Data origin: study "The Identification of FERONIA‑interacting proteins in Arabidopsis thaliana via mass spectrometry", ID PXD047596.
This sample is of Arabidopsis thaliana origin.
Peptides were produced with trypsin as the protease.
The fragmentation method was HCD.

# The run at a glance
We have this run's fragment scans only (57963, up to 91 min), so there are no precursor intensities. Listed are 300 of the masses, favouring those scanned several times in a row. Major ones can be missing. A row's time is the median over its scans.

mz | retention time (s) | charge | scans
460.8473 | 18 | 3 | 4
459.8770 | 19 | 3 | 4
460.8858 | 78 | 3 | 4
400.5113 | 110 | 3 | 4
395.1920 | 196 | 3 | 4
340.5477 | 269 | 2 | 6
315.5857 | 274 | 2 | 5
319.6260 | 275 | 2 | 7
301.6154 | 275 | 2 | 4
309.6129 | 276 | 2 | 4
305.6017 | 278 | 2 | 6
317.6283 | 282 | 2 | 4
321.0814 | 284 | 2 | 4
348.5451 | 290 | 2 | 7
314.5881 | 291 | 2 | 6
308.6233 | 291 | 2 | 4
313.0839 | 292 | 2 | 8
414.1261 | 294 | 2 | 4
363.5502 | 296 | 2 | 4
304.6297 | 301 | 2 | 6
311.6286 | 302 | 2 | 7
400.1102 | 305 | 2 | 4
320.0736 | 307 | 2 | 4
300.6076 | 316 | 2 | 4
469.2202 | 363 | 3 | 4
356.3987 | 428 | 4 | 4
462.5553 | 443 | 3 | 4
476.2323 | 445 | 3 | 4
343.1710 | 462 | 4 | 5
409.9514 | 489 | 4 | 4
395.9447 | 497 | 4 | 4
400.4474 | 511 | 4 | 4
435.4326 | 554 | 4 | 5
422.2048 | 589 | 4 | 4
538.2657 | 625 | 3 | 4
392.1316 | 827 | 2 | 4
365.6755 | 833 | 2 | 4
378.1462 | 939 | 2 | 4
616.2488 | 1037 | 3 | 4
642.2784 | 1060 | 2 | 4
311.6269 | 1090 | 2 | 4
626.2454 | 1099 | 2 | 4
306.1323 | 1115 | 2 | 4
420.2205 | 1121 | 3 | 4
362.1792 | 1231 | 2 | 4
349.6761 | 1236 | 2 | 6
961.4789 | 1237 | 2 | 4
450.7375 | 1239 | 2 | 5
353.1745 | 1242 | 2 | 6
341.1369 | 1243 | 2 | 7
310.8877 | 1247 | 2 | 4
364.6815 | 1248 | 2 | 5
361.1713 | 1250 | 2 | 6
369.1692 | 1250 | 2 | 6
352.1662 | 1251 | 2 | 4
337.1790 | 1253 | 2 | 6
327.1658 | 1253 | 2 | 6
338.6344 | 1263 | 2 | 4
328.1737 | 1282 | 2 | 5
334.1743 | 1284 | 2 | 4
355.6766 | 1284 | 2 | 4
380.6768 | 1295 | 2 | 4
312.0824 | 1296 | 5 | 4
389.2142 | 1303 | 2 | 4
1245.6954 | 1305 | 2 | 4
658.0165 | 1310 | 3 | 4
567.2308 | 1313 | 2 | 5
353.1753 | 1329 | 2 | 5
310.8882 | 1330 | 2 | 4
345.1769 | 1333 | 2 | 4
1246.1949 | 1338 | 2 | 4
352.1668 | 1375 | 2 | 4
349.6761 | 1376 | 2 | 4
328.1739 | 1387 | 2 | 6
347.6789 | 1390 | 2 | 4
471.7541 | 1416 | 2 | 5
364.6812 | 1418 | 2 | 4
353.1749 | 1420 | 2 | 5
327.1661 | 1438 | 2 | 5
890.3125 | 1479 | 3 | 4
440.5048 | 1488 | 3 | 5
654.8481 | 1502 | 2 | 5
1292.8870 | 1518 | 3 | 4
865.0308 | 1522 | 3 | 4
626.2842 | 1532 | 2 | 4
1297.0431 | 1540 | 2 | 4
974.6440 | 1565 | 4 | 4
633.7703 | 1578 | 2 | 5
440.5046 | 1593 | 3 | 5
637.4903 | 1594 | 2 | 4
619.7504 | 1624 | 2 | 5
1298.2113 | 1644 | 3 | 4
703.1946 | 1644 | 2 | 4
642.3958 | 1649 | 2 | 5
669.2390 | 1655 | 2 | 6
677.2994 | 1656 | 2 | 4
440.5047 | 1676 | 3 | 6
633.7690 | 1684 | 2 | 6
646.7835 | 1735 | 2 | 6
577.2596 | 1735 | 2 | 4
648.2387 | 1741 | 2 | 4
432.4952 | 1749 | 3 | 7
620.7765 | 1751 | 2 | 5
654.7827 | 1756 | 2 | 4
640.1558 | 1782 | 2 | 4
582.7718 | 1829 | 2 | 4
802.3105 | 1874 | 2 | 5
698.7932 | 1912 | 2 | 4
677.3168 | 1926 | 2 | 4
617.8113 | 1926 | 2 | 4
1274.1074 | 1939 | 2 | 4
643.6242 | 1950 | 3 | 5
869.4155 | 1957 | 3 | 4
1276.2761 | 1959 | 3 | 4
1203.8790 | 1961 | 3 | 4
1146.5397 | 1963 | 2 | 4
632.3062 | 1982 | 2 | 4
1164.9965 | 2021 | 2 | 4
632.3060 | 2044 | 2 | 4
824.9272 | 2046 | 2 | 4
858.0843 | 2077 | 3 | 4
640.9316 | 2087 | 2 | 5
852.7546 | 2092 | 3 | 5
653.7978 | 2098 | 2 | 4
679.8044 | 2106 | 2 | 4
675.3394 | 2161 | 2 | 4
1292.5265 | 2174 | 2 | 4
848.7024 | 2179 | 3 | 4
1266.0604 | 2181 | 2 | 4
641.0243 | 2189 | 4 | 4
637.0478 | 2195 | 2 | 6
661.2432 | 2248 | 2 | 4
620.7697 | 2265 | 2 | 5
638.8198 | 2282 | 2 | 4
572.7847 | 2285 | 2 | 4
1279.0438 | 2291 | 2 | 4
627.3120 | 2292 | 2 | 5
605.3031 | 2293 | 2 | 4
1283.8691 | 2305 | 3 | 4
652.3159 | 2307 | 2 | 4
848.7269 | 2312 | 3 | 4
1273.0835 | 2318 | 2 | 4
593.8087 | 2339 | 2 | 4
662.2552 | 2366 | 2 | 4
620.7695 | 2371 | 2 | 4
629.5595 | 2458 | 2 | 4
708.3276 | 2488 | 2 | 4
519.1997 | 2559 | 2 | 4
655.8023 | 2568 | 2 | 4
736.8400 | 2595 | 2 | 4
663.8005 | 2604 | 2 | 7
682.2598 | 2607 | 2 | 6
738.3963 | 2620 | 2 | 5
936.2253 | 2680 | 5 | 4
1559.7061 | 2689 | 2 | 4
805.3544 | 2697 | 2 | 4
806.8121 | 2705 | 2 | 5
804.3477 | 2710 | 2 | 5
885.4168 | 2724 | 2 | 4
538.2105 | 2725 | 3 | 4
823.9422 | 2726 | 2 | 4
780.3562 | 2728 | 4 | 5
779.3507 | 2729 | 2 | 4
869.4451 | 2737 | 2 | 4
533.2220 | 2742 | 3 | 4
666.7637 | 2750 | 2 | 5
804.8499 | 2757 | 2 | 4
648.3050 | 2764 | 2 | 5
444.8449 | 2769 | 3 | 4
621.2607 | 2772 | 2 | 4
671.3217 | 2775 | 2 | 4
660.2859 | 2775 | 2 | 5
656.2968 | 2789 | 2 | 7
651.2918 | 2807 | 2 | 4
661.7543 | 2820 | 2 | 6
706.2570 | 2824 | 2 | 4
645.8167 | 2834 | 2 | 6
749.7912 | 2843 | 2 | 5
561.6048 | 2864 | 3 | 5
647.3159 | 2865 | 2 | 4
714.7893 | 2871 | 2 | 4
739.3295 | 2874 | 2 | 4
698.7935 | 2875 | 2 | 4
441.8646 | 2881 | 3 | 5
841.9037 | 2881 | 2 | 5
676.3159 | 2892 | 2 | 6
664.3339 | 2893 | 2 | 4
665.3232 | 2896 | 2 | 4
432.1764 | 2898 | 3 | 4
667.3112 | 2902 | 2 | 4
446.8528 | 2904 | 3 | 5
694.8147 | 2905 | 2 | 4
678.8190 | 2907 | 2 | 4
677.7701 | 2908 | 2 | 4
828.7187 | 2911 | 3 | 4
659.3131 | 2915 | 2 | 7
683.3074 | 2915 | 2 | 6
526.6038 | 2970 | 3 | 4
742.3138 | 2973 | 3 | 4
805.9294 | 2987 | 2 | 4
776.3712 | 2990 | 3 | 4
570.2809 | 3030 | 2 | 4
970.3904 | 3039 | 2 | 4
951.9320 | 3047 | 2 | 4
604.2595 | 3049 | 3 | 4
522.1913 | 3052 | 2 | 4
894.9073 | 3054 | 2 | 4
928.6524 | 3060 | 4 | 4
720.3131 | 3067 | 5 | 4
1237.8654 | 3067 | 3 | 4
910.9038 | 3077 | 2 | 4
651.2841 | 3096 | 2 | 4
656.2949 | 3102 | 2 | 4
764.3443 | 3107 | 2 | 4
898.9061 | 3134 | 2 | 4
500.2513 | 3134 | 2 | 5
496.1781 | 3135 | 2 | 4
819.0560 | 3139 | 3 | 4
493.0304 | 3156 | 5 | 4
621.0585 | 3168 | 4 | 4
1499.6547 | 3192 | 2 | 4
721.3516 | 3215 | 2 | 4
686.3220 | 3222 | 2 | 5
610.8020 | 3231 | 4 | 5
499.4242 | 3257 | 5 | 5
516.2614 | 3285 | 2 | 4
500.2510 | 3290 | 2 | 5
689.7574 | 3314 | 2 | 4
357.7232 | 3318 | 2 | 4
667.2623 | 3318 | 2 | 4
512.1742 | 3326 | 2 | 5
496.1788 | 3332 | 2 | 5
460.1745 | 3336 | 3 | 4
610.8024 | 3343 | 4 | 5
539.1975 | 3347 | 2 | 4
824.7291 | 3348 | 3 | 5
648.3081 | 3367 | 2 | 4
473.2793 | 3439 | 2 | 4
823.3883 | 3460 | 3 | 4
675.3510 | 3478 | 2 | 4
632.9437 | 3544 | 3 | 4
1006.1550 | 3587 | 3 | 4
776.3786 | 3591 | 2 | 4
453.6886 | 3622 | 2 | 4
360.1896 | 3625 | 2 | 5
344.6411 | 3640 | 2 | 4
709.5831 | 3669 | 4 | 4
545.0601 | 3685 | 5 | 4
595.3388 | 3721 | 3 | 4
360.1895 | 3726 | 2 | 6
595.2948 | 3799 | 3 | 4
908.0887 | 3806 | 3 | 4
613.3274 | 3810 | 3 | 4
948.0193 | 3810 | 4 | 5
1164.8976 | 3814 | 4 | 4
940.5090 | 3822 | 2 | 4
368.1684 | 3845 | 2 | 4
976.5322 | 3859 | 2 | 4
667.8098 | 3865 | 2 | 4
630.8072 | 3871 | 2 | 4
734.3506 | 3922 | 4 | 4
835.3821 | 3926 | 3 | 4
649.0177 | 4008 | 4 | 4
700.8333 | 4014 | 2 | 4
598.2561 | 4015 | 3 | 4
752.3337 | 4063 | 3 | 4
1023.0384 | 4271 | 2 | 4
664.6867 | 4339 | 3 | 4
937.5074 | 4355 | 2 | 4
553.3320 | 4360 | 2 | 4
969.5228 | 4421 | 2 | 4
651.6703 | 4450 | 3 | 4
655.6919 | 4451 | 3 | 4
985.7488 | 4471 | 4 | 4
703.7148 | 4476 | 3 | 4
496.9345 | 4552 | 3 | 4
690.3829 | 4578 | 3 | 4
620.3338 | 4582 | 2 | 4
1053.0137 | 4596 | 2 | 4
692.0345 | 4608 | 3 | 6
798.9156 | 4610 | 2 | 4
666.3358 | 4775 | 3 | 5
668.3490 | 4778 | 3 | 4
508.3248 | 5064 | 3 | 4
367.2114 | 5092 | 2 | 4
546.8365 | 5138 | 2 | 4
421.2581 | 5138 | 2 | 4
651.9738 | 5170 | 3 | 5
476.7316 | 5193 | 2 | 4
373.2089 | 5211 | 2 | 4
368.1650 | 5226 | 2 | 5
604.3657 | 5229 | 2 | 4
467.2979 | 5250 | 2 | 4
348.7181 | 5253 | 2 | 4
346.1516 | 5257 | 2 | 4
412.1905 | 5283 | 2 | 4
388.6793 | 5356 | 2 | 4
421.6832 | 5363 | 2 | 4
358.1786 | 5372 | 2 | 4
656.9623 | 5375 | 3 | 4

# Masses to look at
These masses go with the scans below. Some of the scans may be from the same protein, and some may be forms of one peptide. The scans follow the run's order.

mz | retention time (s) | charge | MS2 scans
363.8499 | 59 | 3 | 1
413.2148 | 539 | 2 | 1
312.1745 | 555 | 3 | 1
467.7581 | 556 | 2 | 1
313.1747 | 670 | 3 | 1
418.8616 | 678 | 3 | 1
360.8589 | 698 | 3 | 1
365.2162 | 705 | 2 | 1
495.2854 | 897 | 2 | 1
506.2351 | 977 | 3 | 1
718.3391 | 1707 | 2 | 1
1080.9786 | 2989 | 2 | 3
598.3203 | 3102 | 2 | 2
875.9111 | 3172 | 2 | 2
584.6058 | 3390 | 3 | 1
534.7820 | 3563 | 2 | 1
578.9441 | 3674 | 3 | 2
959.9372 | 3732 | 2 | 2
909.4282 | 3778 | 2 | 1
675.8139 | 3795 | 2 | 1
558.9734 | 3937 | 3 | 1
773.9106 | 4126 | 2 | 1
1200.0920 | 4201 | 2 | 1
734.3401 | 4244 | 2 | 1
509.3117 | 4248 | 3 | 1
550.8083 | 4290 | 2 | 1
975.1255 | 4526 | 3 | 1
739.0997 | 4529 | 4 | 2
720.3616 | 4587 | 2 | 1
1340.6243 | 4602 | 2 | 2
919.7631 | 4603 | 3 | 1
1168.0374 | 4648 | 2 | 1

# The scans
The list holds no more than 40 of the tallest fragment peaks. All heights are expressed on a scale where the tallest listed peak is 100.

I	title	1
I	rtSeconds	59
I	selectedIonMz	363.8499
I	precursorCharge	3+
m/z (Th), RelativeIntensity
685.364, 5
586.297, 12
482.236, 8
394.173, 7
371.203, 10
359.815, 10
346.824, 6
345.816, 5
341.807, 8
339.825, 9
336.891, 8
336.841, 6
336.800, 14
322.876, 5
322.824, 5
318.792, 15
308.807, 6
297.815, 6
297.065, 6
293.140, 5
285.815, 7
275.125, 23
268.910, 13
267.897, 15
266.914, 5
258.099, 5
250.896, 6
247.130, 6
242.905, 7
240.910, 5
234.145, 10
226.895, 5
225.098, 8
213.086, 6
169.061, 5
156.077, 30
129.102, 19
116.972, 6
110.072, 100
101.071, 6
Sequence: KM(ox)EVSQHSK
How sure: firm
From: Large ribosomal subunit protein eL43y (RPL37AC, Q8RXU5)
Ion assignments:
m/z 101.071: imm. Q
m/z 110.072: imm. H
m/z 129.102: y1-H2O+
m/z 234.145: y2+
m/z 371.203: y3+
m/z 482.236: y4-NH3+
m/z 586.297: y5+
m/z 685.364: y6+

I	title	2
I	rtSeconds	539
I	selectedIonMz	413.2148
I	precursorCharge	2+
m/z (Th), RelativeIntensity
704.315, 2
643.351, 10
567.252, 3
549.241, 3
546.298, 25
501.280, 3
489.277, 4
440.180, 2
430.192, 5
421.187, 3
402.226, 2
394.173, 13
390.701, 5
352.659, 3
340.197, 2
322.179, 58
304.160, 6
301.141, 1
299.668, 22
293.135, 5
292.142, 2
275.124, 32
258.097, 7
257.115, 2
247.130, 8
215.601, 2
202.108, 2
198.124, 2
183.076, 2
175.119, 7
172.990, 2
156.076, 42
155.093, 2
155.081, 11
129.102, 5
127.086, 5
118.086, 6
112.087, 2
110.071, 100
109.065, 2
Sequence: no reliable match

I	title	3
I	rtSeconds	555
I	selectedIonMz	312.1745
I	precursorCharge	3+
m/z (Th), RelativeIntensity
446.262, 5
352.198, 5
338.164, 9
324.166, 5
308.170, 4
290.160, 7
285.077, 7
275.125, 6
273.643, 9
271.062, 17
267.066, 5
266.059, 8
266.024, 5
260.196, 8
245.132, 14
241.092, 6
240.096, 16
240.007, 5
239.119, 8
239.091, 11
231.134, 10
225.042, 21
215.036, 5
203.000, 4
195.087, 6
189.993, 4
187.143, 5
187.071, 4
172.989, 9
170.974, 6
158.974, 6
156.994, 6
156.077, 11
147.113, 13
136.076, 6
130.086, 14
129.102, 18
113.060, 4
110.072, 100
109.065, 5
Sequence: HTIHGEIK
How sure: firm
From: Large ribosomal subunit protein bL33c (rpl33, P56796)
Ion assignments:
m/z 110.072: imm. H
m/z 129.102: y1-H2O+
m/z 130.086: y1-NH3+
m/z 147.113: y1+
m/z 187.071: internal GE
m/z 195.087: internal HG
m/z 245.132: b4++
m/z 260.196: y2+
m/z 273.643: b5++
m/z 308.170: internal IHG
m/z 338.164: b6++
m/z 352.198: b3+
m/z 446.262: y4+

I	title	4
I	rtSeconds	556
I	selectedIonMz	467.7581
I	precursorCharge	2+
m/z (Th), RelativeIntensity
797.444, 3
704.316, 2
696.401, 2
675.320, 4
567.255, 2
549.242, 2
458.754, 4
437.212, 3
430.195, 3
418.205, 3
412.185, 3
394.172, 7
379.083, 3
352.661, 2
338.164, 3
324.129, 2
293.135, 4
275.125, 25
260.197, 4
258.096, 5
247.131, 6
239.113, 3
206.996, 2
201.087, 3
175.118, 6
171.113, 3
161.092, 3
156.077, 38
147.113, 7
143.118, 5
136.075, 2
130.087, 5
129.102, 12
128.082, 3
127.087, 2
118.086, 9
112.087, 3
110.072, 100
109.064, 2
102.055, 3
The same neutral mass as scan 3, in a different charge state and at about the same time. The peaks in common include scan 3's b6++, y1+ and y2+.
Sequence: HTIHGEIK
How sure: fair
From: Large ribosomal subunit protein bL33c (rpl33, P56796), if the peptide is right
Ion assignments:
m/z 102.055: imm. E
m/z 110.072: imm. H
m/z 129.102: y1-H2O+
m/z 130.087: y1-NH3+
m/z 147.113: y1+
m/z 239.113: b2+
m/z 260.197: y2+
m/z 324.129: internal HGE
m/z 338.164: b6++
m/z 437.212: internal IHGE
m/z 458.754: p-H2O++
m/z 675.320: b6+
m/z 696.401: y6+
m/z 797.444: y7+

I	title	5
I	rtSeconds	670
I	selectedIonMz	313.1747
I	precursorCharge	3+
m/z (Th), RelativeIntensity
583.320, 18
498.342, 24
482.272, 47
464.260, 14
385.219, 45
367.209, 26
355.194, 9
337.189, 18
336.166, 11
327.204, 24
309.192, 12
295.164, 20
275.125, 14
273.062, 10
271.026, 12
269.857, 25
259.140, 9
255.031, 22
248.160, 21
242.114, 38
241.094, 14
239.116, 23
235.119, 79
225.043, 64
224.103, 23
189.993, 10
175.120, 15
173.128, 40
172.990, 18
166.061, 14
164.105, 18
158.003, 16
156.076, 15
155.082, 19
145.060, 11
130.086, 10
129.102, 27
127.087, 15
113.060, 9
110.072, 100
Sequence: PGSITPHTK
How sure: firm
From: Elongation factor Tu, chloroplastic (TUFA, P17745)
Ion assignments:
m/z 110.072: imm. H
m/z 127.087: a2+
m/z 129.102: y1-H2O+
m/z 130.086: y1-NH3+
m/z 145.060: internal GS
m/z 155.082: b2+
m/z 224.103: b3-H2O+
m/z 235.119: internal PH
m/z 239.116: internal HT
m/z 242.114: b3+
m/z 248.160: y2+
m/z 327.204: a4+
m/z 336.166: internal TPH
m/z 337.189: b4-H2O+
m/z 355.194: b4+
m/z 367.209: y3-H2O+
m/z 385.219: y3+
m/z 464.260: y4-H2O+
m/z 482.272: y4+
m/z 583.320: y5+

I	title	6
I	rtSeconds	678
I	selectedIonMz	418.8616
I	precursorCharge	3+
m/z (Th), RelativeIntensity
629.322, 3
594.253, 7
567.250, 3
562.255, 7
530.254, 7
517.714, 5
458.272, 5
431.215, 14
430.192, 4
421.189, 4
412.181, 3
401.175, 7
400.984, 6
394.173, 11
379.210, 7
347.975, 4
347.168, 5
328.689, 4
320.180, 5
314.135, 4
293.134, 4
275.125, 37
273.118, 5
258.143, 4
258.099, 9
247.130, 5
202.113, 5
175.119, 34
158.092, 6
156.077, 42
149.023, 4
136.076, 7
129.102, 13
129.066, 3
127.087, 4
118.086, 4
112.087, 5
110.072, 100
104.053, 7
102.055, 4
Sequence: HHGVMVGM(ox)N(deam)QK
How sure: tentative
Other possibilities: HHGVMVGM(ox)NQ(deam)K - speculative
The peaks do not settle the modification site.
From: Actin-2 (ACT2, Q96292) (or a close relative), if the peptide is right
Ion assignments, assuming the first:
m/z 104.053: imm. M
m/z 110.072: imm. H
m/z 129.102: y1-H2O+
m/z 247.130: a2+
m/z 258.143: y2-NH3+
m/z 275.125: b2+
m/z 314.135: b3-H2O+
m/z 347.168: y6++
m/z 431.215: b4+
m/z 530.254: y5-CH4SO+
m/z 562.255: b5+
m/z 594.253: y5+
m/z 629.322: y6-CH4SO+

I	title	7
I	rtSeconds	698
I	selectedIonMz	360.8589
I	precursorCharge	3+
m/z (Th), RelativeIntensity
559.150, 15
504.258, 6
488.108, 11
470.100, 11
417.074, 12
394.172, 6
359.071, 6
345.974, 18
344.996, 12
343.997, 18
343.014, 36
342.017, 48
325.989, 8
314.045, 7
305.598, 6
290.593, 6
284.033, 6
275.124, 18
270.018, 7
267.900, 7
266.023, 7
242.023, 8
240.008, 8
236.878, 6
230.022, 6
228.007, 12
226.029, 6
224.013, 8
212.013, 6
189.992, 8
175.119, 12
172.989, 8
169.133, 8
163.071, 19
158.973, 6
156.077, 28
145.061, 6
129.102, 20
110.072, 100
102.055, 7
Sequence: KPVDHTMPR
How sure: good
From: PTI1-like tyrosine-protein kinase 1 (PTI11, Q8H1G6) (or a close relative)
Ion assignments:
m/z 110.072: imm. H
m/z 175.119: y1+
m/z 504.258: y4+

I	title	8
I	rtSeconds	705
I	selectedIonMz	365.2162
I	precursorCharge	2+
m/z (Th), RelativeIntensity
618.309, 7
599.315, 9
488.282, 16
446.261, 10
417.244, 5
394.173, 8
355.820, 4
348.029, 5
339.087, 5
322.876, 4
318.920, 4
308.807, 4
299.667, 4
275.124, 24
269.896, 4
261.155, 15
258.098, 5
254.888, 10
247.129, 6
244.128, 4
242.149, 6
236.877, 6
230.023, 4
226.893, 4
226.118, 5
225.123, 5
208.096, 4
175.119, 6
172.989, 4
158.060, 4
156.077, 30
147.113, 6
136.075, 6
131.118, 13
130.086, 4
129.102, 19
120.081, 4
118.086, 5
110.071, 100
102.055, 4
Sequence: LQAGVNK
How sure: firm
From: Chaperonin 60 subunit beta 1, chloroplastic (CPN60B1, P21240) (or a close relative)
Ion assignments:
m/z 129.102: y1-H2O+
m/z 130.086: y1-NH3+
m/z 147.113: y1+
m/z 225.123: b2-NH3+
m/z 242.149: b2+
m/z 244.128: y2-NH3+
m/z 261.155: y2+
m/z 417.244: y4+
m/z 488.282: y5+
m/z 599.315: y6-NH3+

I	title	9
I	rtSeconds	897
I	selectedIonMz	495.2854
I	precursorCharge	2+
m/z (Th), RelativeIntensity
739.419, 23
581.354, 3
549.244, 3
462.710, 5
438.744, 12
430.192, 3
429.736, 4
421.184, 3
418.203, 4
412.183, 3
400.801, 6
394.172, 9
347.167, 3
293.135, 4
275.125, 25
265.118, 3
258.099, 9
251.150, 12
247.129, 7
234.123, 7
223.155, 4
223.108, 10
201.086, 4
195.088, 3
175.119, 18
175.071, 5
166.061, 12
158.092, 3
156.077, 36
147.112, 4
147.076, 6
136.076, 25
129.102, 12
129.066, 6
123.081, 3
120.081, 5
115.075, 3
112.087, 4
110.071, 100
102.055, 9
Sequence: IHGTGIVHR
How sure: good
From: Serine/threonine-protein kinase STN8, chloroplastic (STN8, Q9LZV4)
Ion assignments:
m/z 110.071: imm. H
m/z 112.087: imm. R-NH3
m/z 158.092: y1-NH3+
m/z 175.119: y1+
m/z 195.088: internal HG
m/z 223.155: a2+
m/z 251.150: b2+
m/z 429.736: y8-H2O++
m/z 438.744: y8++
m/z 581.354: y5+
m/z 739.419: y7+

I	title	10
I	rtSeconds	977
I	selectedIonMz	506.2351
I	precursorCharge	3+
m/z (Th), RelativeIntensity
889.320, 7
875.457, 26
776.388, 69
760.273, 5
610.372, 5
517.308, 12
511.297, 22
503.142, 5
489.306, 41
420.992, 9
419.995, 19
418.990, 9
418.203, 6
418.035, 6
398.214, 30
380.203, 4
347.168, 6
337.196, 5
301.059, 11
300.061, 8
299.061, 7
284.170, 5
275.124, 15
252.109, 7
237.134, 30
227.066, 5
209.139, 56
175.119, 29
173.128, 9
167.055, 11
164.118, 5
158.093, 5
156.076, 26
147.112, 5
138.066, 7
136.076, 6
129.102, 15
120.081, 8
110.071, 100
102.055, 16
Sequence: EDEM(ox)KEEVIGGHK
How sure: good
From: Thioredoxin-like 3-1, chloroplastic (WCRKC1, Q9FG36)
Ion assignments:
m/z 102.055: a1+
m/z 110.071: imm. H
m/z 129.102: y1-H2O+
m/z 147.112: y1+
m/z 227.066: b2-H2O+
m/z 252.109: internal GGH
m/z 284.170: y2+
m/z 380.203: y4-H2O+
m/z 398.214: y4+
m/z 503.142: b4-H2O+
m/z 511.297: y5+
m/z 610.372: y6+
m/z 760.273: b6-H2O+
m/z 889.320: b7-H2O+

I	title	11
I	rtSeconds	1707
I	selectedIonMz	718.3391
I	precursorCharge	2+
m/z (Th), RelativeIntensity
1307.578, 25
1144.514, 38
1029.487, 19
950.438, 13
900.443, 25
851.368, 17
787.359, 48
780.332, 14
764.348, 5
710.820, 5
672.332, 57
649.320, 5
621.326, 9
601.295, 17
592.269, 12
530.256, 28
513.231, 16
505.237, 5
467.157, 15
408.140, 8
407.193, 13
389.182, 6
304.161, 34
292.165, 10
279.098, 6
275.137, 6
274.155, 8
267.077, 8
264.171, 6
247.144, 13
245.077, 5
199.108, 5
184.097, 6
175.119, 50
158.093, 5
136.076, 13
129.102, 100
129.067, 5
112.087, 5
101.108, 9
Sequence: KYDEIDAAPEER
How sure: firm
From: Elongation factor Tu, chloroplastic (TUFA, P17745)
Ion assignments:
m/z 101.108: a1+
m/z 112.087: imm. R-NH3
m/z 136.076: imm. Y
m/z 158.093: y1-NH3+
m/z 175.119: y1+
m/z 245.077: internal DE
m/z 264.171: a2+
m/z 274.155: b2-H2O+
m/z 275.137: b2-NH3+
m/z 279.098: internal YD
m/z 292.165: b2+
m/z 304.161: y2+
m/z 389.182: b3-H2O+
m/z 407.193: b3+
m/z 408.140: internal YDE
m/z 513.231: y4-NH3+
m/z 530.256: y4+
m/z 601.295: y5+
m/z 621.326: a5+
m/z 649.320: b5+
m/z 672.332: y6+
m/z 764.348: b6+
m/z 787.359: y7+
m/z 900.443: y8+
m/z 1029.487: y9+
m/z 1144.514: y10+
m/z 1307.578: y11+

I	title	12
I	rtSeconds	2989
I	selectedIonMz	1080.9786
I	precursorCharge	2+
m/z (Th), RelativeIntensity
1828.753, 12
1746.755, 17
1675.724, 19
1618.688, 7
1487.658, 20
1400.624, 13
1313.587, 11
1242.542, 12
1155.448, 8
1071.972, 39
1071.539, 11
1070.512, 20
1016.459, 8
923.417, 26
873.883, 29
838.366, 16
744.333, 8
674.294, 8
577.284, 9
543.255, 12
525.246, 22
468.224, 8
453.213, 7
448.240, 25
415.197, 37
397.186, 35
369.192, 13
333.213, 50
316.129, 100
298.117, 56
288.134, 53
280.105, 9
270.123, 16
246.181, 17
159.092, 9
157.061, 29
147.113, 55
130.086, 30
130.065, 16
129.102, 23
Sequence: no confident match

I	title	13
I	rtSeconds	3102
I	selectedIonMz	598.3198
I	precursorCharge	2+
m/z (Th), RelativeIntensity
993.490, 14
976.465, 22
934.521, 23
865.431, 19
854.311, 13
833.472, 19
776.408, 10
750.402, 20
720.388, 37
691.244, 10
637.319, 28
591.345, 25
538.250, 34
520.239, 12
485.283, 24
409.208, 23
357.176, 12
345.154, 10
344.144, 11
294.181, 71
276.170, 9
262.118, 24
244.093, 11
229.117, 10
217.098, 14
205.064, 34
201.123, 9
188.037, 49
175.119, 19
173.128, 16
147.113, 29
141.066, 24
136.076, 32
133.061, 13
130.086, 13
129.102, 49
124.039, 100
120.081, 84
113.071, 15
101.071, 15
Sequence: FNTLETTLTR
How sure: firm
From: 12S seed storage protein CRC (CRC, Q96318)
Ion assignments:
m/z 120.081: imm. F
m/z 175.119: y1+
m/z 262.118: b2+
m/z 345.154: b3-H2O+
m/z 591.345: y5+
m/z 720.388: y6+
m/z 833.472: y7+
m/z 934.521: y8+
Apparently also in the isolation window: GM(ox)QDLVEDFK (2+), giving y1+ 147.113, b2+ 205.064, y2+ 294.181, y3+ 409.208, y4+ 538.250, y5+ 637.319, y6+ 750.402, y7+ 865.431, y8+ 993.490

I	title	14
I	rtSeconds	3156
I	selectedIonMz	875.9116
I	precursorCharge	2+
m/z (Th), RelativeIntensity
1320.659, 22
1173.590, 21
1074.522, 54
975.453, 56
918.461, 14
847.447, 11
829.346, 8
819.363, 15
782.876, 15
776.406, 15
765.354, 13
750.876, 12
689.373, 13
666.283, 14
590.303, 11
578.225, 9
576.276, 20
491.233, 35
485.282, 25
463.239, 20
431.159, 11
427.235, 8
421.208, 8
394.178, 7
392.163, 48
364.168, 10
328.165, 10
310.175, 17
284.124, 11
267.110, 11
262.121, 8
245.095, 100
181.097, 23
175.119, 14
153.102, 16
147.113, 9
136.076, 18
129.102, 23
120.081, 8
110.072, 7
Sequence: DAPM(ox)FVVGVNEHEYK
How sure: firm
From: Glyceraldehyde-3-phosphate dehydrogenase GAPC2, cytosolic (GAPC2, Q9FX54) (or a close relative)
Ion assignments:
m/z 110.072: imm. H
m/z 120.081: imm. F
m/z 129.102: y1-H2O+
m/z 136.076: imm. Y
m/z 147.113: y1+
m/z 284.124: b3+
m/z 310.175: y2+
m/z 392.163: internal PM(ox)F
m/z 394.178: internal M(ox)FV
m/z 421.208: y3-H2O+
m/z 431.159: b4+
m/z 491.233: internal PM(ox)FV
m/z 576.276: y4+
m/z 578.225: b5+
m/z 590.303: internal PM(ox)FVV
m/z 750.876: y13-CH4SO++
m/z 782.876: y13++
m/z 819.363: y6+
m/z 975.453: y8+
m/z 1074.522: y9+
m/z 1173.590: y10+
m/z 1320.659: y11+

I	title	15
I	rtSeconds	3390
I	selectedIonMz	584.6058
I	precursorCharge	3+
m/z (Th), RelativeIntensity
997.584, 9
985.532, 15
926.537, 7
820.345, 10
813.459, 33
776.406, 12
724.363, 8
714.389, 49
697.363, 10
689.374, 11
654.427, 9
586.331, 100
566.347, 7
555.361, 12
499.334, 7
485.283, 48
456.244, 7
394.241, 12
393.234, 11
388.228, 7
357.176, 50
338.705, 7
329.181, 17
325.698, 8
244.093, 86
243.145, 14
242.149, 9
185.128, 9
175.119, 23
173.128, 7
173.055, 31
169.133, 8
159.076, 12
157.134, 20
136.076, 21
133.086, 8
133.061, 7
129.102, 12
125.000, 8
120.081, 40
Sequence: DAPM(ox)FVVGVN(deam)EHEYK
How sure: speculative
From: Glyceraldehyde-3-phosphate dehydrogenase GAPC2, cytosolic (GAPC2, Q9FX54) (or a close relative), if the peptide is right
Ion assignments:
m/z 120.081: imm. F
m/z 129.102: y1-H2O+
m/z 136.076: imm. Y
m/z 159.076: a2+
m/z 820.345: y6+

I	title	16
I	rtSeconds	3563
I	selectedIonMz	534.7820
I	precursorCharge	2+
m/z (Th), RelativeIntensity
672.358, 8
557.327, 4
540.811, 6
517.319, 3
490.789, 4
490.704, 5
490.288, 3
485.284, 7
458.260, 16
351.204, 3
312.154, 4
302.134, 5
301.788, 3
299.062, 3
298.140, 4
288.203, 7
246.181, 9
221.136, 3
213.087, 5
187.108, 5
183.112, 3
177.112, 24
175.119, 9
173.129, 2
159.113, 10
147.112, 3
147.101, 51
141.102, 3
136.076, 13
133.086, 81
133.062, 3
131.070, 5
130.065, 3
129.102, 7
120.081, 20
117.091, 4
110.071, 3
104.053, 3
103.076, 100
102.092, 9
Sequence: (pyro)-QVSVDVPDVK
How sure: good
From: ATP-dependent zinc metalloprotease FTSH 2, chloroplastic (FTSH2, O80860) (or a close relative)
Ion assignments:
m/z 129.102: y1-H2O+
m/z 147.112: y1+
m/z 183.112: a2+
m/z 246.181: y2+
m/z 298.140: b3+
m/z 458.260: y4+
m/z 557.327: y5+
m/z 672.358: y6+

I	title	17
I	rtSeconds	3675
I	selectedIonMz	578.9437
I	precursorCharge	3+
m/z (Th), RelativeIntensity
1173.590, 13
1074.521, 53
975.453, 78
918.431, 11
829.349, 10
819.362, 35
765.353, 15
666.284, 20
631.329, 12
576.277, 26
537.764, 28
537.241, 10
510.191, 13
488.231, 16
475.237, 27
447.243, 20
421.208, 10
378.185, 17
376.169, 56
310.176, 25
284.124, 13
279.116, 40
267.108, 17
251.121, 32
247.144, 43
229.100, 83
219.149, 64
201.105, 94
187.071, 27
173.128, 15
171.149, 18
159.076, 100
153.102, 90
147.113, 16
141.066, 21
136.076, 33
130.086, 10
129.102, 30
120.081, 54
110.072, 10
Compared with scan 14, the neutral mass is about 16.00 Da lighter. The peaks in common include scan 14's b3+, y1+, y2+, y4+, y6+, y8+, y9+ and y10+.
Sequence: DAPMFVVGVNEHEYK
How sure: firm
From: Glyceraldehyde-3-phosphate dehydrogenase GAPC2, cytosolic (GAPC2, Q9FX54) (or a close relative)
Ion assignments:
m/z 110.072: imm. H
m/z 120.081: imm. F
m/z 129.102: y1-H2O+
m/z 130.086: y1-NH3+
m/z 136.076: imm. Y
m/z 147.113: y1+
m/z 159.076: a2+
m/z 187.071: b2+
m/z 201.105: internal PM-CO
m/z 219.149: internal FV-CO
m/z 229.100: internal PM
m/z 247.144: internal FV
m/z 251.121: internal MF-CO
m/z 267.108: internal EH
m/z 279.116: internal MF
m/z 284.124: b3+
m/z 310.176: y2+
m/z 376.169: internal PMF
m/z 378.185: internal MFV
m/z 421.208: y3-H2O+
m/z 475.237: internal PMFV
m/z 488.231: y8++
m/z 510.191: internal NEHE
m/z 537.764: y9++
m/z 576.277: y4+
m/z 631.329: internal PMFVVG
m/z 819.362: y6+
m/z 918.431: y7+
m/z 975.453: y8+
m/z 1074.521: y9+
m/z 1173.590: y10+

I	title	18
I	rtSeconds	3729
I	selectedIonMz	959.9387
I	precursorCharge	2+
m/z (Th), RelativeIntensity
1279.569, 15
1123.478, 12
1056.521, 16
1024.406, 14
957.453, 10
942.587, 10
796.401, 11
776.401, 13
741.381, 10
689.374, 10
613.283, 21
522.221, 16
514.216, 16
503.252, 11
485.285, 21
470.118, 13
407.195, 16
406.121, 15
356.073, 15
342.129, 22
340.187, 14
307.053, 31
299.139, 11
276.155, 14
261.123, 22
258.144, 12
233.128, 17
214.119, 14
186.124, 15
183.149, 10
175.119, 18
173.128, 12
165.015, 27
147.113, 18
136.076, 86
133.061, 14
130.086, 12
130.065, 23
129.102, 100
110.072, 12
Sequence: YPIEHGVVSNWDDMEK
How sure: firm
From: Actin-2 (ACT2, Q96292) (or a close relative)
Ion assignments:
m/z 110.072: imm. H
m/z 129.102: y1-H2O+
m/z 130.086: y1-NH3+
m/z 136.076: imm. Y
m/z 147.113: y1+
m/z 233.128: a2+
m/z 258.144: y2-H2O+
m/z 261.123: b2+
m/z 276.155: y2+
m/z 340.187: internal PIE
m/z 407.195: y3+
m/z 503.252: b4+
m/z 522.221: y4+
m/z 796.401: b7+
m/z 1024.406: y8+
m/z 1123.478: y9+
m/z 1279.569: y11+

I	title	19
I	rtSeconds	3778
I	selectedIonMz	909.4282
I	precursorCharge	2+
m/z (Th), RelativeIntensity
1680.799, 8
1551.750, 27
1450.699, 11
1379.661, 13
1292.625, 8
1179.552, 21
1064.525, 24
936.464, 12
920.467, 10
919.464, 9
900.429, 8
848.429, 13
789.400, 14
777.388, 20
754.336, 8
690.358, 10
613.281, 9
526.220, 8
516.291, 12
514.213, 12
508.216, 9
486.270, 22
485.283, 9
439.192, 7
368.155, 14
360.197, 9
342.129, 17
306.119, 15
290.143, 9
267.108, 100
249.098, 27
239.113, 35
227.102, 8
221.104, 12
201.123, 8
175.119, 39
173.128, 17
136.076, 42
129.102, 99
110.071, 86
Sequence: HETASIDQFSWGVANR
How sure: firm
From: Glutamine synthetase, chloroplastic/mitochondrial (GLN2, Q43127)
Ion assignments:
m/z 110.071: imm. H
m/z 173.128: internal SI-CO
m/z 175.119: y1+
m/z 201.123: internal SI
m/z 239.113: a2+
m/z 249.098: b2-H2O+
m/z 267.108: b2+
m/z 360.197: y3+
m/z 368.155: b3+
m/z 439.192: b4+
m/z 508.216: b5-H2O+
m/z 516.291: y5+
m/z 526.220: b5+
m/z 754.336: b7+
m/z 789.400: y7+
m/z 900.429: p-H2O++
m/z 936.464: y8+
m/z 1064.525: y9+
m/z 1179.552: y10+
m/z 1292.625: y11+
m/z 1379.661: y12+
m/z 1450.699: y13+
m/z 1551.750: y14+
m/z 1680.799: y15+

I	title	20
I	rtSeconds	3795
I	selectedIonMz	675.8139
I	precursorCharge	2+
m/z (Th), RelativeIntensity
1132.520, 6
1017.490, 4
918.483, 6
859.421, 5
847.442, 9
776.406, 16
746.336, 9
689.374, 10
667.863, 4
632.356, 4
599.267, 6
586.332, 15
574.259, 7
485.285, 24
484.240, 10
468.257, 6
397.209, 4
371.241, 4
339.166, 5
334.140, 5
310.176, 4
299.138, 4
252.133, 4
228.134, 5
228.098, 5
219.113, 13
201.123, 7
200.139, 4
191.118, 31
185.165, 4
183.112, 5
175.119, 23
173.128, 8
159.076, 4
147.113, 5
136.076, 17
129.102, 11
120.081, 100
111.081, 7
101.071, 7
Sequence: FADGTLFDSSYK
How sure: firm
From: Photosynthetic NDH subunit of lumenal location 4, chloroplastic (PNSL4, Q9SCY3)
Ion assignments:
m/z 120.081: imm. F
m/z 129.102: y1-H2O+
m/z 136.076: imm. Y
m/z 147.113: y1+
m/z 159.076: internal GT
m/z 191.118: a2+
m/z 219.113: b2+
m/z 310.176: y2+
m/z 334.140: b3+
m/z 397.209: y3+
m/z 484.240: y4+
m/z 599.267: y5+
m/z 746.336: y6+
m/z 859.421: y7+
m/z 1017.490: y9+
m/z 1132.520: y10+

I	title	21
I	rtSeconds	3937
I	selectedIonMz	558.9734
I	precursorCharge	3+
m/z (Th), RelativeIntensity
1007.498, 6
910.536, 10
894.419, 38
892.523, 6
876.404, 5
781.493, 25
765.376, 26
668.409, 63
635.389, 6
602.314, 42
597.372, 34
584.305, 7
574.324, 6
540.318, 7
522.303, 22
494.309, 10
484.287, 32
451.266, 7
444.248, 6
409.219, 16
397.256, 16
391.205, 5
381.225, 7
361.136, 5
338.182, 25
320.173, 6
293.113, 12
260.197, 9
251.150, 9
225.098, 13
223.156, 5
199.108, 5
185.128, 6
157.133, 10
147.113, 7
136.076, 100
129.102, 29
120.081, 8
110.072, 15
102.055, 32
Sequence: KLSDSAYEIALSHIK
How sure: firm
From: ATP-dependent zinc metalloprotease FTSH 2, chloroplastic (FTSH2, O80860)
Ion assignments:
m/z 102.055: imm. E
m/z 110.072: imm. H
m/z 129.102: y1-H2O+
m/z 136.076: imm. Y
m/z 147.113: y1+
m/z 157.133: internal IA-CO
m/z 185.128: internal IA
m/z 223.156: internal HI-CO
m/z 225.098: internal SH
m/z 251.150: internal HI
m/z 260.197: y2+
m/z 293.113: internal YE
m/z 320.173: internal LSH-H2O
m/z 338.182: internal LSH
m/z 361.136: internal SDSA
m/z 397.256: y3+
m/z 409.219: internal ALSH
m/z 444.248: b4+
m/z 451.266: internal LSHI
m/z 484.287: y4+
m/z 584.305: b6-H2O+
m/z 597.372: y5+
m/z 602.314: b6+
m/z 668.409: y6+
m/z 765.376: b7+
m/z 781.493: y7+
m/z 876.404: b8-H2O+
m/z 892.523: y8-H2O+
m/z 894.419: b8+
m/z 910.536: y8+
m/z 1007.498: b9+

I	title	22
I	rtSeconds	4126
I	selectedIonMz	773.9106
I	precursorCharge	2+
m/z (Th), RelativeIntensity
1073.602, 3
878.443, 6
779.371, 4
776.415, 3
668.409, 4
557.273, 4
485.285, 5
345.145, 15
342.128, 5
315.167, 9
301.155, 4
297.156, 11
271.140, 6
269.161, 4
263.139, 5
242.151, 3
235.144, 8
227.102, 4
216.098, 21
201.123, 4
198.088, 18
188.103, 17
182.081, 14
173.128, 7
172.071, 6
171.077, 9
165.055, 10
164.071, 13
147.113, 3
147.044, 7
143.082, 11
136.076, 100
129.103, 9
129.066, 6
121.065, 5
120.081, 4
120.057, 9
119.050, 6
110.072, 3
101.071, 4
Sequence: LSDSAYEIALSHIK
How sure: good
From: ATP-dependent zinc metalloprotease FTSH 2, chloroplastic (FTSH2, O80860)
Ion assignments:
m/z 110.072: imm. H
m/z 129.103: y1-H2O+
m/z 136.076: imm. Y
m/z 147.113: y1+
m/z 173.128: a2+
m/z 201.123: b2+
m/z 668.409: y6+
m/z 1073.602: y9+

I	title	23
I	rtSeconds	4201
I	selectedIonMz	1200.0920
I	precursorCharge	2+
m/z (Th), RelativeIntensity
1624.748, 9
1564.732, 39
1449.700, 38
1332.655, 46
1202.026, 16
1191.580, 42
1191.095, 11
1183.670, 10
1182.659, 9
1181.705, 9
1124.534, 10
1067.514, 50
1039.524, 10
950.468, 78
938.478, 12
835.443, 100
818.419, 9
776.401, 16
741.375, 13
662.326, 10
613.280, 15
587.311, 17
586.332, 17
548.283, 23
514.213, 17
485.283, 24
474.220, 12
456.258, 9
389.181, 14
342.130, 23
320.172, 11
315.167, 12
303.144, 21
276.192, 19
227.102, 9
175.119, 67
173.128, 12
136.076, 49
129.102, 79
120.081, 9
Sequence: YRVENLYEGPLDDQYANAIR
How sure: good
From: Elongation factor 2 (LOS1, Q9ASR1)
Ion assignments:
m/z 136.076: imm. Y
m/z 175.119: y1+
m/z 303.144: b2-NH3+
m/z 320.172: b2+
m/z 456.258: y4-NH3+
m/z 548.283: b4+
m/z 662.326: b5+
m/z 818.419: y7-NH3+
m/z 835.443: y7+
m/z 938.478: b7+
m/z 950.468: y8+
m/z 1039.524: a8+
m/z 1067.514: b8+
m/z 1124.534: b9+
m/z 1191.580: p-NH3++
m/z 1332.655: y12+
m/z 1449.700: b12+
m/z 1564.732: b13+
m/z 1624.748: y14+

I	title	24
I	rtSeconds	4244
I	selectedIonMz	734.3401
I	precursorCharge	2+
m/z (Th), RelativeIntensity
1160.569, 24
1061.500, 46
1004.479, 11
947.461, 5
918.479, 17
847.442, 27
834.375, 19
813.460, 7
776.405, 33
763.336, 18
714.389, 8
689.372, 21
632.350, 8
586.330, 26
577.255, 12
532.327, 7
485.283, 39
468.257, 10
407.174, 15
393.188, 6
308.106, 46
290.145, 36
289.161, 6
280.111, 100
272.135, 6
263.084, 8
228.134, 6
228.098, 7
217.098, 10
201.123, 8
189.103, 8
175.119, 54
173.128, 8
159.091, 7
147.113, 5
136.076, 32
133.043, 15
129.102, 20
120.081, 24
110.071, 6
Sequence: C(cam)FVGGLAWATDDR
How sure: firm
From: Glycine-rich RNA-binding protein 7 (RBG7, Q03250)
Ion assignments:
m/z 120.081: imm. F
m/z 133.043: a1+
m/z 159.091: imm. W
m/z 175.119: y1+
m/z 228.134: internal GGL
m/z 272.135: y2-H2O+
m/z 280.111: a2+
m/z 290.145: y2+
m/z 308.106: b2+
m/z 407.174: b3+
m/z 577.255: y5+
m/z 763.336: y6+
m/z 834.375: y7+
m/z 947.461: y8+
m/z 1004.479: y9+
m/z 1061.500: y10+
m/z 1160.569: y11+

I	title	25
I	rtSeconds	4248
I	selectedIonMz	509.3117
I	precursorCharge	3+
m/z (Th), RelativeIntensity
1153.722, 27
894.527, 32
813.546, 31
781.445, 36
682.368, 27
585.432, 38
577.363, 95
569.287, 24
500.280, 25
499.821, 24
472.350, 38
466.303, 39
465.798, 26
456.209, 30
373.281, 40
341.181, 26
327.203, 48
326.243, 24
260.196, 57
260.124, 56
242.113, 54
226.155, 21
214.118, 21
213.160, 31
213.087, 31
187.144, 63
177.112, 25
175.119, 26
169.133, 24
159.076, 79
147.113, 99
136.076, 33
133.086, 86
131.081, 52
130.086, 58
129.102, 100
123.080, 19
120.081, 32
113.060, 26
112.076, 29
Sequence: TGTIPDKDILVLIK
How sure: firm
From: S-adenosylmethionine synthase 3 (METK3, Q9SJL8)
Ion assignments:
m/z 129.102: y1-H2O+
m/z 130.086: y1-NH3+
m/z 131.081: a2+
m/z 147.113: y1+
m/z 159.076: b2+
m/z 187.144: y3++
m/z 213.087: internal PD
m/z 213.160: internal LV
m/z 242.113: b3-H2O+
m/z 260.124: b3+
m/z 260.196: y2+
m/z 326.243: internal ILV
m/z 341.181: internal PDK
m/z 373.281: y3+
m/z 456.209: internal PDKD
m/z 472.350: y4+
m/z 577.363: y10++
m/z 585.432: y5+
m/z 813.546: y7+
m/z 1153.722: y10+

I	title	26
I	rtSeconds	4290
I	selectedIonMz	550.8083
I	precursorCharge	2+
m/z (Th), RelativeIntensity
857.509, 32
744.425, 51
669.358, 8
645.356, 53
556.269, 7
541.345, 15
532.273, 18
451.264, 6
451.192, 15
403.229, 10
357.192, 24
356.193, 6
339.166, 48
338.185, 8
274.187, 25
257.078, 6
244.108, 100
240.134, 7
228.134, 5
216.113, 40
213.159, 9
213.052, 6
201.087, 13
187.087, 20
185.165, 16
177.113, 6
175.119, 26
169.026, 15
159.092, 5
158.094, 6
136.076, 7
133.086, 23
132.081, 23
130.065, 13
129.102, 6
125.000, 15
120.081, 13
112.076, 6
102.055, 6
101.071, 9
Sequence: GWLVIEEVR
How sure: firm
From: Thioredoxin-like 3-1, chloroplastic (WCRKC1, Q9FG36)
Ion assignments:
m/z 102.055: imm. E
m/z 158.094: y1-NH3+
m/z 159.092: imm. W
m/z 175.119: y1+
m/z 185.165: internal LV-CO
m/z 213.159: internal LV
m/z 216.113: a2+
m/z 244.108: b2+
m/z 274.187: y2+
m/z 357.192: b3+
m/z 403.229: y3+
m/z 532.273: y4+
m/z 645.356: y5+
m/z 744.425: y6+
m/z 857.509: y7+

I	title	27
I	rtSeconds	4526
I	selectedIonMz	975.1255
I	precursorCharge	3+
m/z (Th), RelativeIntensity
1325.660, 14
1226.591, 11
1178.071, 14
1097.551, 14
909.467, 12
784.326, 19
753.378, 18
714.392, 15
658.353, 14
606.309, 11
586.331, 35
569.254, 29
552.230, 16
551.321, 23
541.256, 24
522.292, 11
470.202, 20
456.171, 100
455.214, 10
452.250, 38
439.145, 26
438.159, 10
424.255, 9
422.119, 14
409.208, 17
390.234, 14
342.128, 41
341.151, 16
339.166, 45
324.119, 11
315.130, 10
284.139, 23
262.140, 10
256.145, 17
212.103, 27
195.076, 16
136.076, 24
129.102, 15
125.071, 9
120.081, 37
Sequence: NPEDIPWGEAGADFVVESTGVFTDKDK
How sure: good
From: Glyceraldehyde-3-phosphate dehydrogenase GAPC2, cytosolic (GAPC2, Q9FX54)
Ion assignments:
m/z 120.081: imm. F
m/z 129.102: y1-H2O+
m/z 195.076: b2-NH3+
m/z 212.103: b2+
m/z 256.145: internal PW-CO
m/z 262.140: y2+
m/z 284.139: internal PW
m/z 315.130: internal GEAG
m/z 324.119: b3-NH3+
m/z 342.128: internal PED
m/z 390.234: y3+
m/z 438.159: b4-H2O+
m/z 439.145: b4-NH3+
m/z 455.214: internal PEDI
m/z 456.171: b4+
m/z 470.202: internal PWGE
m/z 552.230: b5-NH3+
m/z 569.254: b5+
m/z 606.309: y5+
m/z 753.378: y6+
m/z 909.467: y8+
m/z 1097.551: y10+
m/z 1178.071: y22++
m/z 1226.591: y11+
m/z 1325.660: y12+

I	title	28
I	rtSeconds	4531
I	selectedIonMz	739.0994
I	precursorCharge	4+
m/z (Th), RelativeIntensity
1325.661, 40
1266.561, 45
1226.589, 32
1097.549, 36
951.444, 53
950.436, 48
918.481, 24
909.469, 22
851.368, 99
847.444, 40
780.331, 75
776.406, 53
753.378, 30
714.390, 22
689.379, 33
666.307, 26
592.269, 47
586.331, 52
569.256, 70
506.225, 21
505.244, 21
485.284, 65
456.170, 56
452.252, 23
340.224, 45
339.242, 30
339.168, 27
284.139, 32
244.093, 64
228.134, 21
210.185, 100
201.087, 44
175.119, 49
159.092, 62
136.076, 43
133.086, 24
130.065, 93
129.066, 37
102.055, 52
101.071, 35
Sequence: NPEDIPWAEAGADYVVESTGVFTDKDK
How sure: good
From: Glyceraldehyde-3-phosphate dehydrogenase GAPC1, cytosolic (GAPC1, P25858)
Ion assignments:
m/z 102.055: imm. E
m/z 136.076: imm. Y
m/z 159.092: imm. W
m/z 244.093: internal GAD
m/z 456.170: b4+
m/z 569.256: b5+
m/z 666.307: b6+
m/z 753.378: y6+
m/z 909.469: y8+
m/z 951.444: y18++
m/z 1097.549: y10+
m/z 1226.589: y11+
m/z 1325.661: y12+

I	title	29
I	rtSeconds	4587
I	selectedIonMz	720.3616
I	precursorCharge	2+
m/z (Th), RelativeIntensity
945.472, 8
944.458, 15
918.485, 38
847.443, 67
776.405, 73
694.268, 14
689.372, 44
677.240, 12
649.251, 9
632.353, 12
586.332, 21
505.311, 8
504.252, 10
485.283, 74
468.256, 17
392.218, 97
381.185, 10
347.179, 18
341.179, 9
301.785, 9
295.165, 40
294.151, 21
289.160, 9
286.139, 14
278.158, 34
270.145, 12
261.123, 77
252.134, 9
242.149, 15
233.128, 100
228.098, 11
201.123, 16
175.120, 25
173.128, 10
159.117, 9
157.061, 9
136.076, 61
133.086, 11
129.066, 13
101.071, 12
Sequence: SDYDNVIGALPYL
How sure: fair
From: Large ribosomal subunit protein bL35c (RPL35, Q8VZ55), if the peptide is right
Ion assignments:
m/z 136.076: imm. Y
m/z 242.149: internal IGA
m/z 295.165: y2+
m/z 392.218: y3+
m/z 505.311: y4+
m/z 677.240: b6-NH3+
m/z 694.268: b6+

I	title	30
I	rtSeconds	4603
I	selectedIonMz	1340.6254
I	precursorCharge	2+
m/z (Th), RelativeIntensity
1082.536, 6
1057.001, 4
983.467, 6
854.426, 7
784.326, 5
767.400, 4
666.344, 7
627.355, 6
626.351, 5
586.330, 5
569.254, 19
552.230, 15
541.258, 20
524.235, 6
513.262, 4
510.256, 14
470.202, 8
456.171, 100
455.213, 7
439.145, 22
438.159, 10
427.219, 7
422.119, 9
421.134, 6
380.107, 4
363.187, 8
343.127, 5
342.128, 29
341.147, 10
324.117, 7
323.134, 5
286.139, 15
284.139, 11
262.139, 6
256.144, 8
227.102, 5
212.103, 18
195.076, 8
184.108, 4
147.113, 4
Compared with scan 27, this peptide measures about 243.12 Da lighter. Shared peaks include scan 27's b2+, b4+, b5+ and y2+. Moved by the same mass: scan 27's y3+ to 147.113 (y1+ here), y5+ to 363.187 (y3+ here), y6+ to 510.256 (y4+ here), y8+ to 666.344 (y6+ here), y10+ to 854.426 (y8+ here).
Sequence: NPEDIPWGEAGADFVVESTGVFTDK
How sure: firm
From: Glyceraldehyde-3-phosphate dehydrogenase GAPC2, cytosolic (GAPC2, Q9FX54)
Ion assignments:
m/z 147.113: y1+
m/z 184.108: a2+
m/z 195.076: b2-NH3+
m/z 212.103: b2+
m/z 227.102: internal PE
m/z 256.144: internal PW-CO
m/z 262.139: y2+
m/z 284.139: internal PW
m/z 323.134: b3-H2O+
m/z 324.117: b3-NH3+
m/z 341.147: b3+
m/z 342.128: internal PED
m/z 363.187: y3+
m/z 438.159: b4-H2O+
m/z 439.145: b4-NH3+
m/z 455.213: internal PEDI
m/z 456.171: b4+
m/z 470.202: internal PWGE
m/z 510.256: y4+
m/z 541.258: a5+
m/z 552.230: b5-NH3+
m/z 569.254: b5+
m/z 666.344: y6+
m/z 767.400: y7+
m/z 854.426: y8+
m/z 983.467: y9+
m/z 1082.536: y10+

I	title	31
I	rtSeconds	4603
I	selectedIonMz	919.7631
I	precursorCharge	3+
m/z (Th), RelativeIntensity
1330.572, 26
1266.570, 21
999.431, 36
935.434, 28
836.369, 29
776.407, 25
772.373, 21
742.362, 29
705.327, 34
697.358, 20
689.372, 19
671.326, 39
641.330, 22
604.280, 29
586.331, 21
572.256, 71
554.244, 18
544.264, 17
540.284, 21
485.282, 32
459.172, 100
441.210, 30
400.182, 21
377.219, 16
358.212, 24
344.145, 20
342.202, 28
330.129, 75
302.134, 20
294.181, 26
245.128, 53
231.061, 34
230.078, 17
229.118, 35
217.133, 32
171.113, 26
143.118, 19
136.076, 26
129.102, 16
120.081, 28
Sequence: DDVELVAVNDPFITTEYMTYM(ox)FK
How sure: firm
From: Glyceraldehyde-3-phosphate dehydrogenase GAPC2, cytosolic (GAPC2, Q9FX54) (or a close relative)
Ion assignments:
m/z 120.081: imm. F
m/z 129.102: y1-H2O+
m/z 136.076: imm. Y
m/z 143.118: internal VA-CO
m/z 171.113: internal VA
m/z 217.133: internal PF-CO
m/z 229.118: internal VE
m/z 230.078: internal ND
m/z 231.061: b2+
m/z 245.128: internal PF
m/z 294.181: y2+
m/z 302.134: a3+
m/z 330.129: b3+
m/z 342.202: internal VEL
m/z 344.145: internal DVE
m/z 358.212: internal PFI
m/z 377.219: y3-CH4SO+
m/z 400.182: internal AVND
m/z 459.172: b4+
m/z 540.284: y4-CH4SO+
m/z 544.264: a5+
m/z 554.244: b5-H2O+
m/z 572.256: b5+
m/z 604.280: y4+
m/z 641.330: y5-CH4SO+
m/z 671.326: b6+
m/z 705.327: y5+
m/z 742.362: b7+
m/z 772.373: y6-CH4SO+
m/z 836.369: y6+
m/z 935.434: y7-CH4SO+
m/z 999.431: y7+
m/z 1266.570: y10-CH4SO+
m/z 1330.572: y10+

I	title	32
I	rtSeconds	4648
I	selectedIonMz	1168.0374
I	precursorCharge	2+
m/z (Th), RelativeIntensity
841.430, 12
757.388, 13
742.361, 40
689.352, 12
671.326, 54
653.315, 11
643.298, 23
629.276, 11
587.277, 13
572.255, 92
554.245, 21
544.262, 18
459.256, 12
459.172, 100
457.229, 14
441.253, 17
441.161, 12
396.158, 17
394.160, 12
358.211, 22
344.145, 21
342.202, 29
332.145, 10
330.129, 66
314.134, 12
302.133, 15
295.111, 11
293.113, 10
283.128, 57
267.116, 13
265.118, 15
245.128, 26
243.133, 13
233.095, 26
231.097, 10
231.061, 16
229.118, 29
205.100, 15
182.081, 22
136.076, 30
Against scan 31, this peptide measures about 422.21 Da lighter. Shared peaks include that scan's b2+, b3+, b4+, b5+, b6+ and b7+. Shifted by that mass: scan 31's y5+ to 283.128 (y2+ here).
Sequence: DDVELVAVNDPFITTEYMTY
How sure: good
From: Glyceraldehyde-3-phosphate dehydrogenase GAPC2, cytosolic (GAPC2, Q9FX54) (or a close relative)
Ion assignments:
m/z 136.076: imm. Y
m/z 182.081: y1+
m/z 205.100: internal MT-CO
m/z 229.118: internal VE
m/z 231.061: b2+
m/z 231.097: internal TE
m/z 233.095: internal MT
m/z 243.133: internal EL
m/z 245.128: internal PF
m/z 265.118: y2-H2O+
m/z 267.116: internal YM-CO
m/z 283.128: y2+
m/z 293.113: internal EY
m/z 295.111: internal YM
m/z 302.133: a3+
m/z 314.134: internal TTE-H2O
m/z 330.129: b3+
m/z 332.145: internal TTE
m/z 342.202: internal VEL
m/z 344.145: internal DVE
m/z 358.211: internal PFI
m/z 394.160: internal TEY
m/z 396.158: y3-H2O+
m/z 441.161: b4-H2O+
m/z 457.229: internal DVEL
m/z 459.172: b4+
m/z 459.256: internal PFIT
m/z 544.262: a5+
m/z 554.245: b5-H2O+
m/z 572.255: b5+
m/z 653.315: b6-H2O+
m/z 671.326: b6+
m/z 689.352: internal PFITTE
m/z 742.361: b7+
m/z 841.430: b8+

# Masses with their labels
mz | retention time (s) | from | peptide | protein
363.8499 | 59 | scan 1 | KM(ox)EVSQHSK | RPL37AC
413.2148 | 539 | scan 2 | unknown | -
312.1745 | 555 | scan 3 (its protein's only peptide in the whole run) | HTIHGEIK | rpl33 (rests on one peptide)
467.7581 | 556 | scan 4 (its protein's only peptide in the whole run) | HTIHGEIK (uncertain) | rpl33, if the peptide is right (rests on one peptide)
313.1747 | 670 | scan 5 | PGSITPHTK | TUFA
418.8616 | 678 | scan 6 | HHGVMVGM(ox)N(deam)QK (only a guess) | ACT2 (or a close relative), if the peptide is right
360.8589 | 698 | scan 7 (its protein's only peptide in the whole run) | KPVDHTMPR | PTI11 (or a close relative) (rests on one peptide)
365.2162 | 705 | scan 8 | LQAGVNK | CPN60B1 (or a close relative)
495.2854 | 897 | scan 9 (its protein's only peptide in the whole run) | IHGTGIVHR | STN8 (rests on one peptide)
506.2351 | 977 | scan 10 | EDEM(ox)KEEVIGGHK | WCRKC1
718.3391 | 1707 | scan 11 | KYDEIDAAPEER | TUFA
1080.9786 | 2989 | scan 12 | unknown | -
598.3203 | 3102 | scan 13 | FNTLETTLTR | CRC
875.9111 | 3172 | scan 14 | DAPM(ox)FVVGVNEHEYK | GAPC2 (or a close relative)
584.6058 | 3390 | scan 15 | DAPM(ox)FVVGVN(deam)EHEYK (only a guess) | GAPC2 (or a close relative), if the peptide is right
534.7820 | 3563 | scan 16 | (pyro)-QVSVDVPDVK | FTSH2 (or a close relative)
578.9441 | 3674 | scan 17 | DAPMFVVGVNEHEYK | GAPC2 (or a close relative)
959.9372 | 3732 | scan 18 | YPIEHGVVSNWDDMEK | ACT2 (or a close relative)
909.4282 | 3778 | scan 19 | HETASIDQFSWGVANR | GLN2
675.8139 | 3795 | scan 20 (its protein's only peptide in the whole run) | FADGTLFDSSYK | PNSL4 (rests on one peptide)
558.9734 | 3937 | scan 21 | KLSDSAYEIALSHIK | FTSH2
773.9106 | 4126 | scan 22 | LSDSAYEIALSHIK | FTSH2
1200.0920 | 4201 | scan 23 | YRVENLYEGPLDDQYANAIR | LOS1
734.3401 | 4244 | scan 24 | C(cam)FVGGLAWATDDR | RBG7
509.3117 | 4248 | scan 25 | TGTIPDKDILVLIK | METK3
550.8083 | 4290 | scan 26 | GWLVIEEVR | WCRKC1
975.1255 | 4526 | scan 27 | NPEDIPWGEAGADFVVESTGVFTDKDK | GAPC2
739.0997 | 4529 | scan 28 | NPEDIPWAEAGADYVVESTGVFTDKDK | GAPC1
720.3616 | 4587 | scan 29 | SDYDNVIGALPYL (uncertain) | RPL35, if the peptide is right
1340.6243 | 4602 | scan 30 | NPEDIPWGEAGADFVVESTGVFTDK | GAPC2
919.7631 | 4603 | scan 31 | DDVELVAVNDPFITTEYMTYM(ox)FK | GAPC2 (or a close relative)
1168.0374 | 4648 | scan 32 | DDVELVAVNDPFITTEYMTY | GAPC2 (or a close relative)

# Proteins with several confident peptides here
- Scans 5 and 11: 2 peptides of Elongation factor Tu, chloroplastic (TUFA, P17745). These scans cover residues 113-124 and 373-381 of its 476 residues.
- Scans 10 and 26: 2 peptides of Thioredoxin-like 3-1, chloroplastic (WCRKC1, Q9FG36). These scans cover residues 182-203 of its 210 residues.
- Scans 14, 17, 27, 30, 31 and 32: 5 peptides of Glyceraldehyde-3-phosphate dehydrogenase GAPC2, cytosolic (GAPC2, Q9FX54). These scans cover residues 28-50, 85-111 and 131-145 of its 338 residues. 3 of the peptides could also come from a close relative. Scan 15 may belong here too.
- Scans 16, 21 and 22: 3 peptides of ATP-dependent zinc metalloprotease FTSH 2, chloroplastic (FTSH2, O80860). These scans cover residues 391-400 and 624-638 of its 695 residues. 1 of the peptides could also come from a close relative.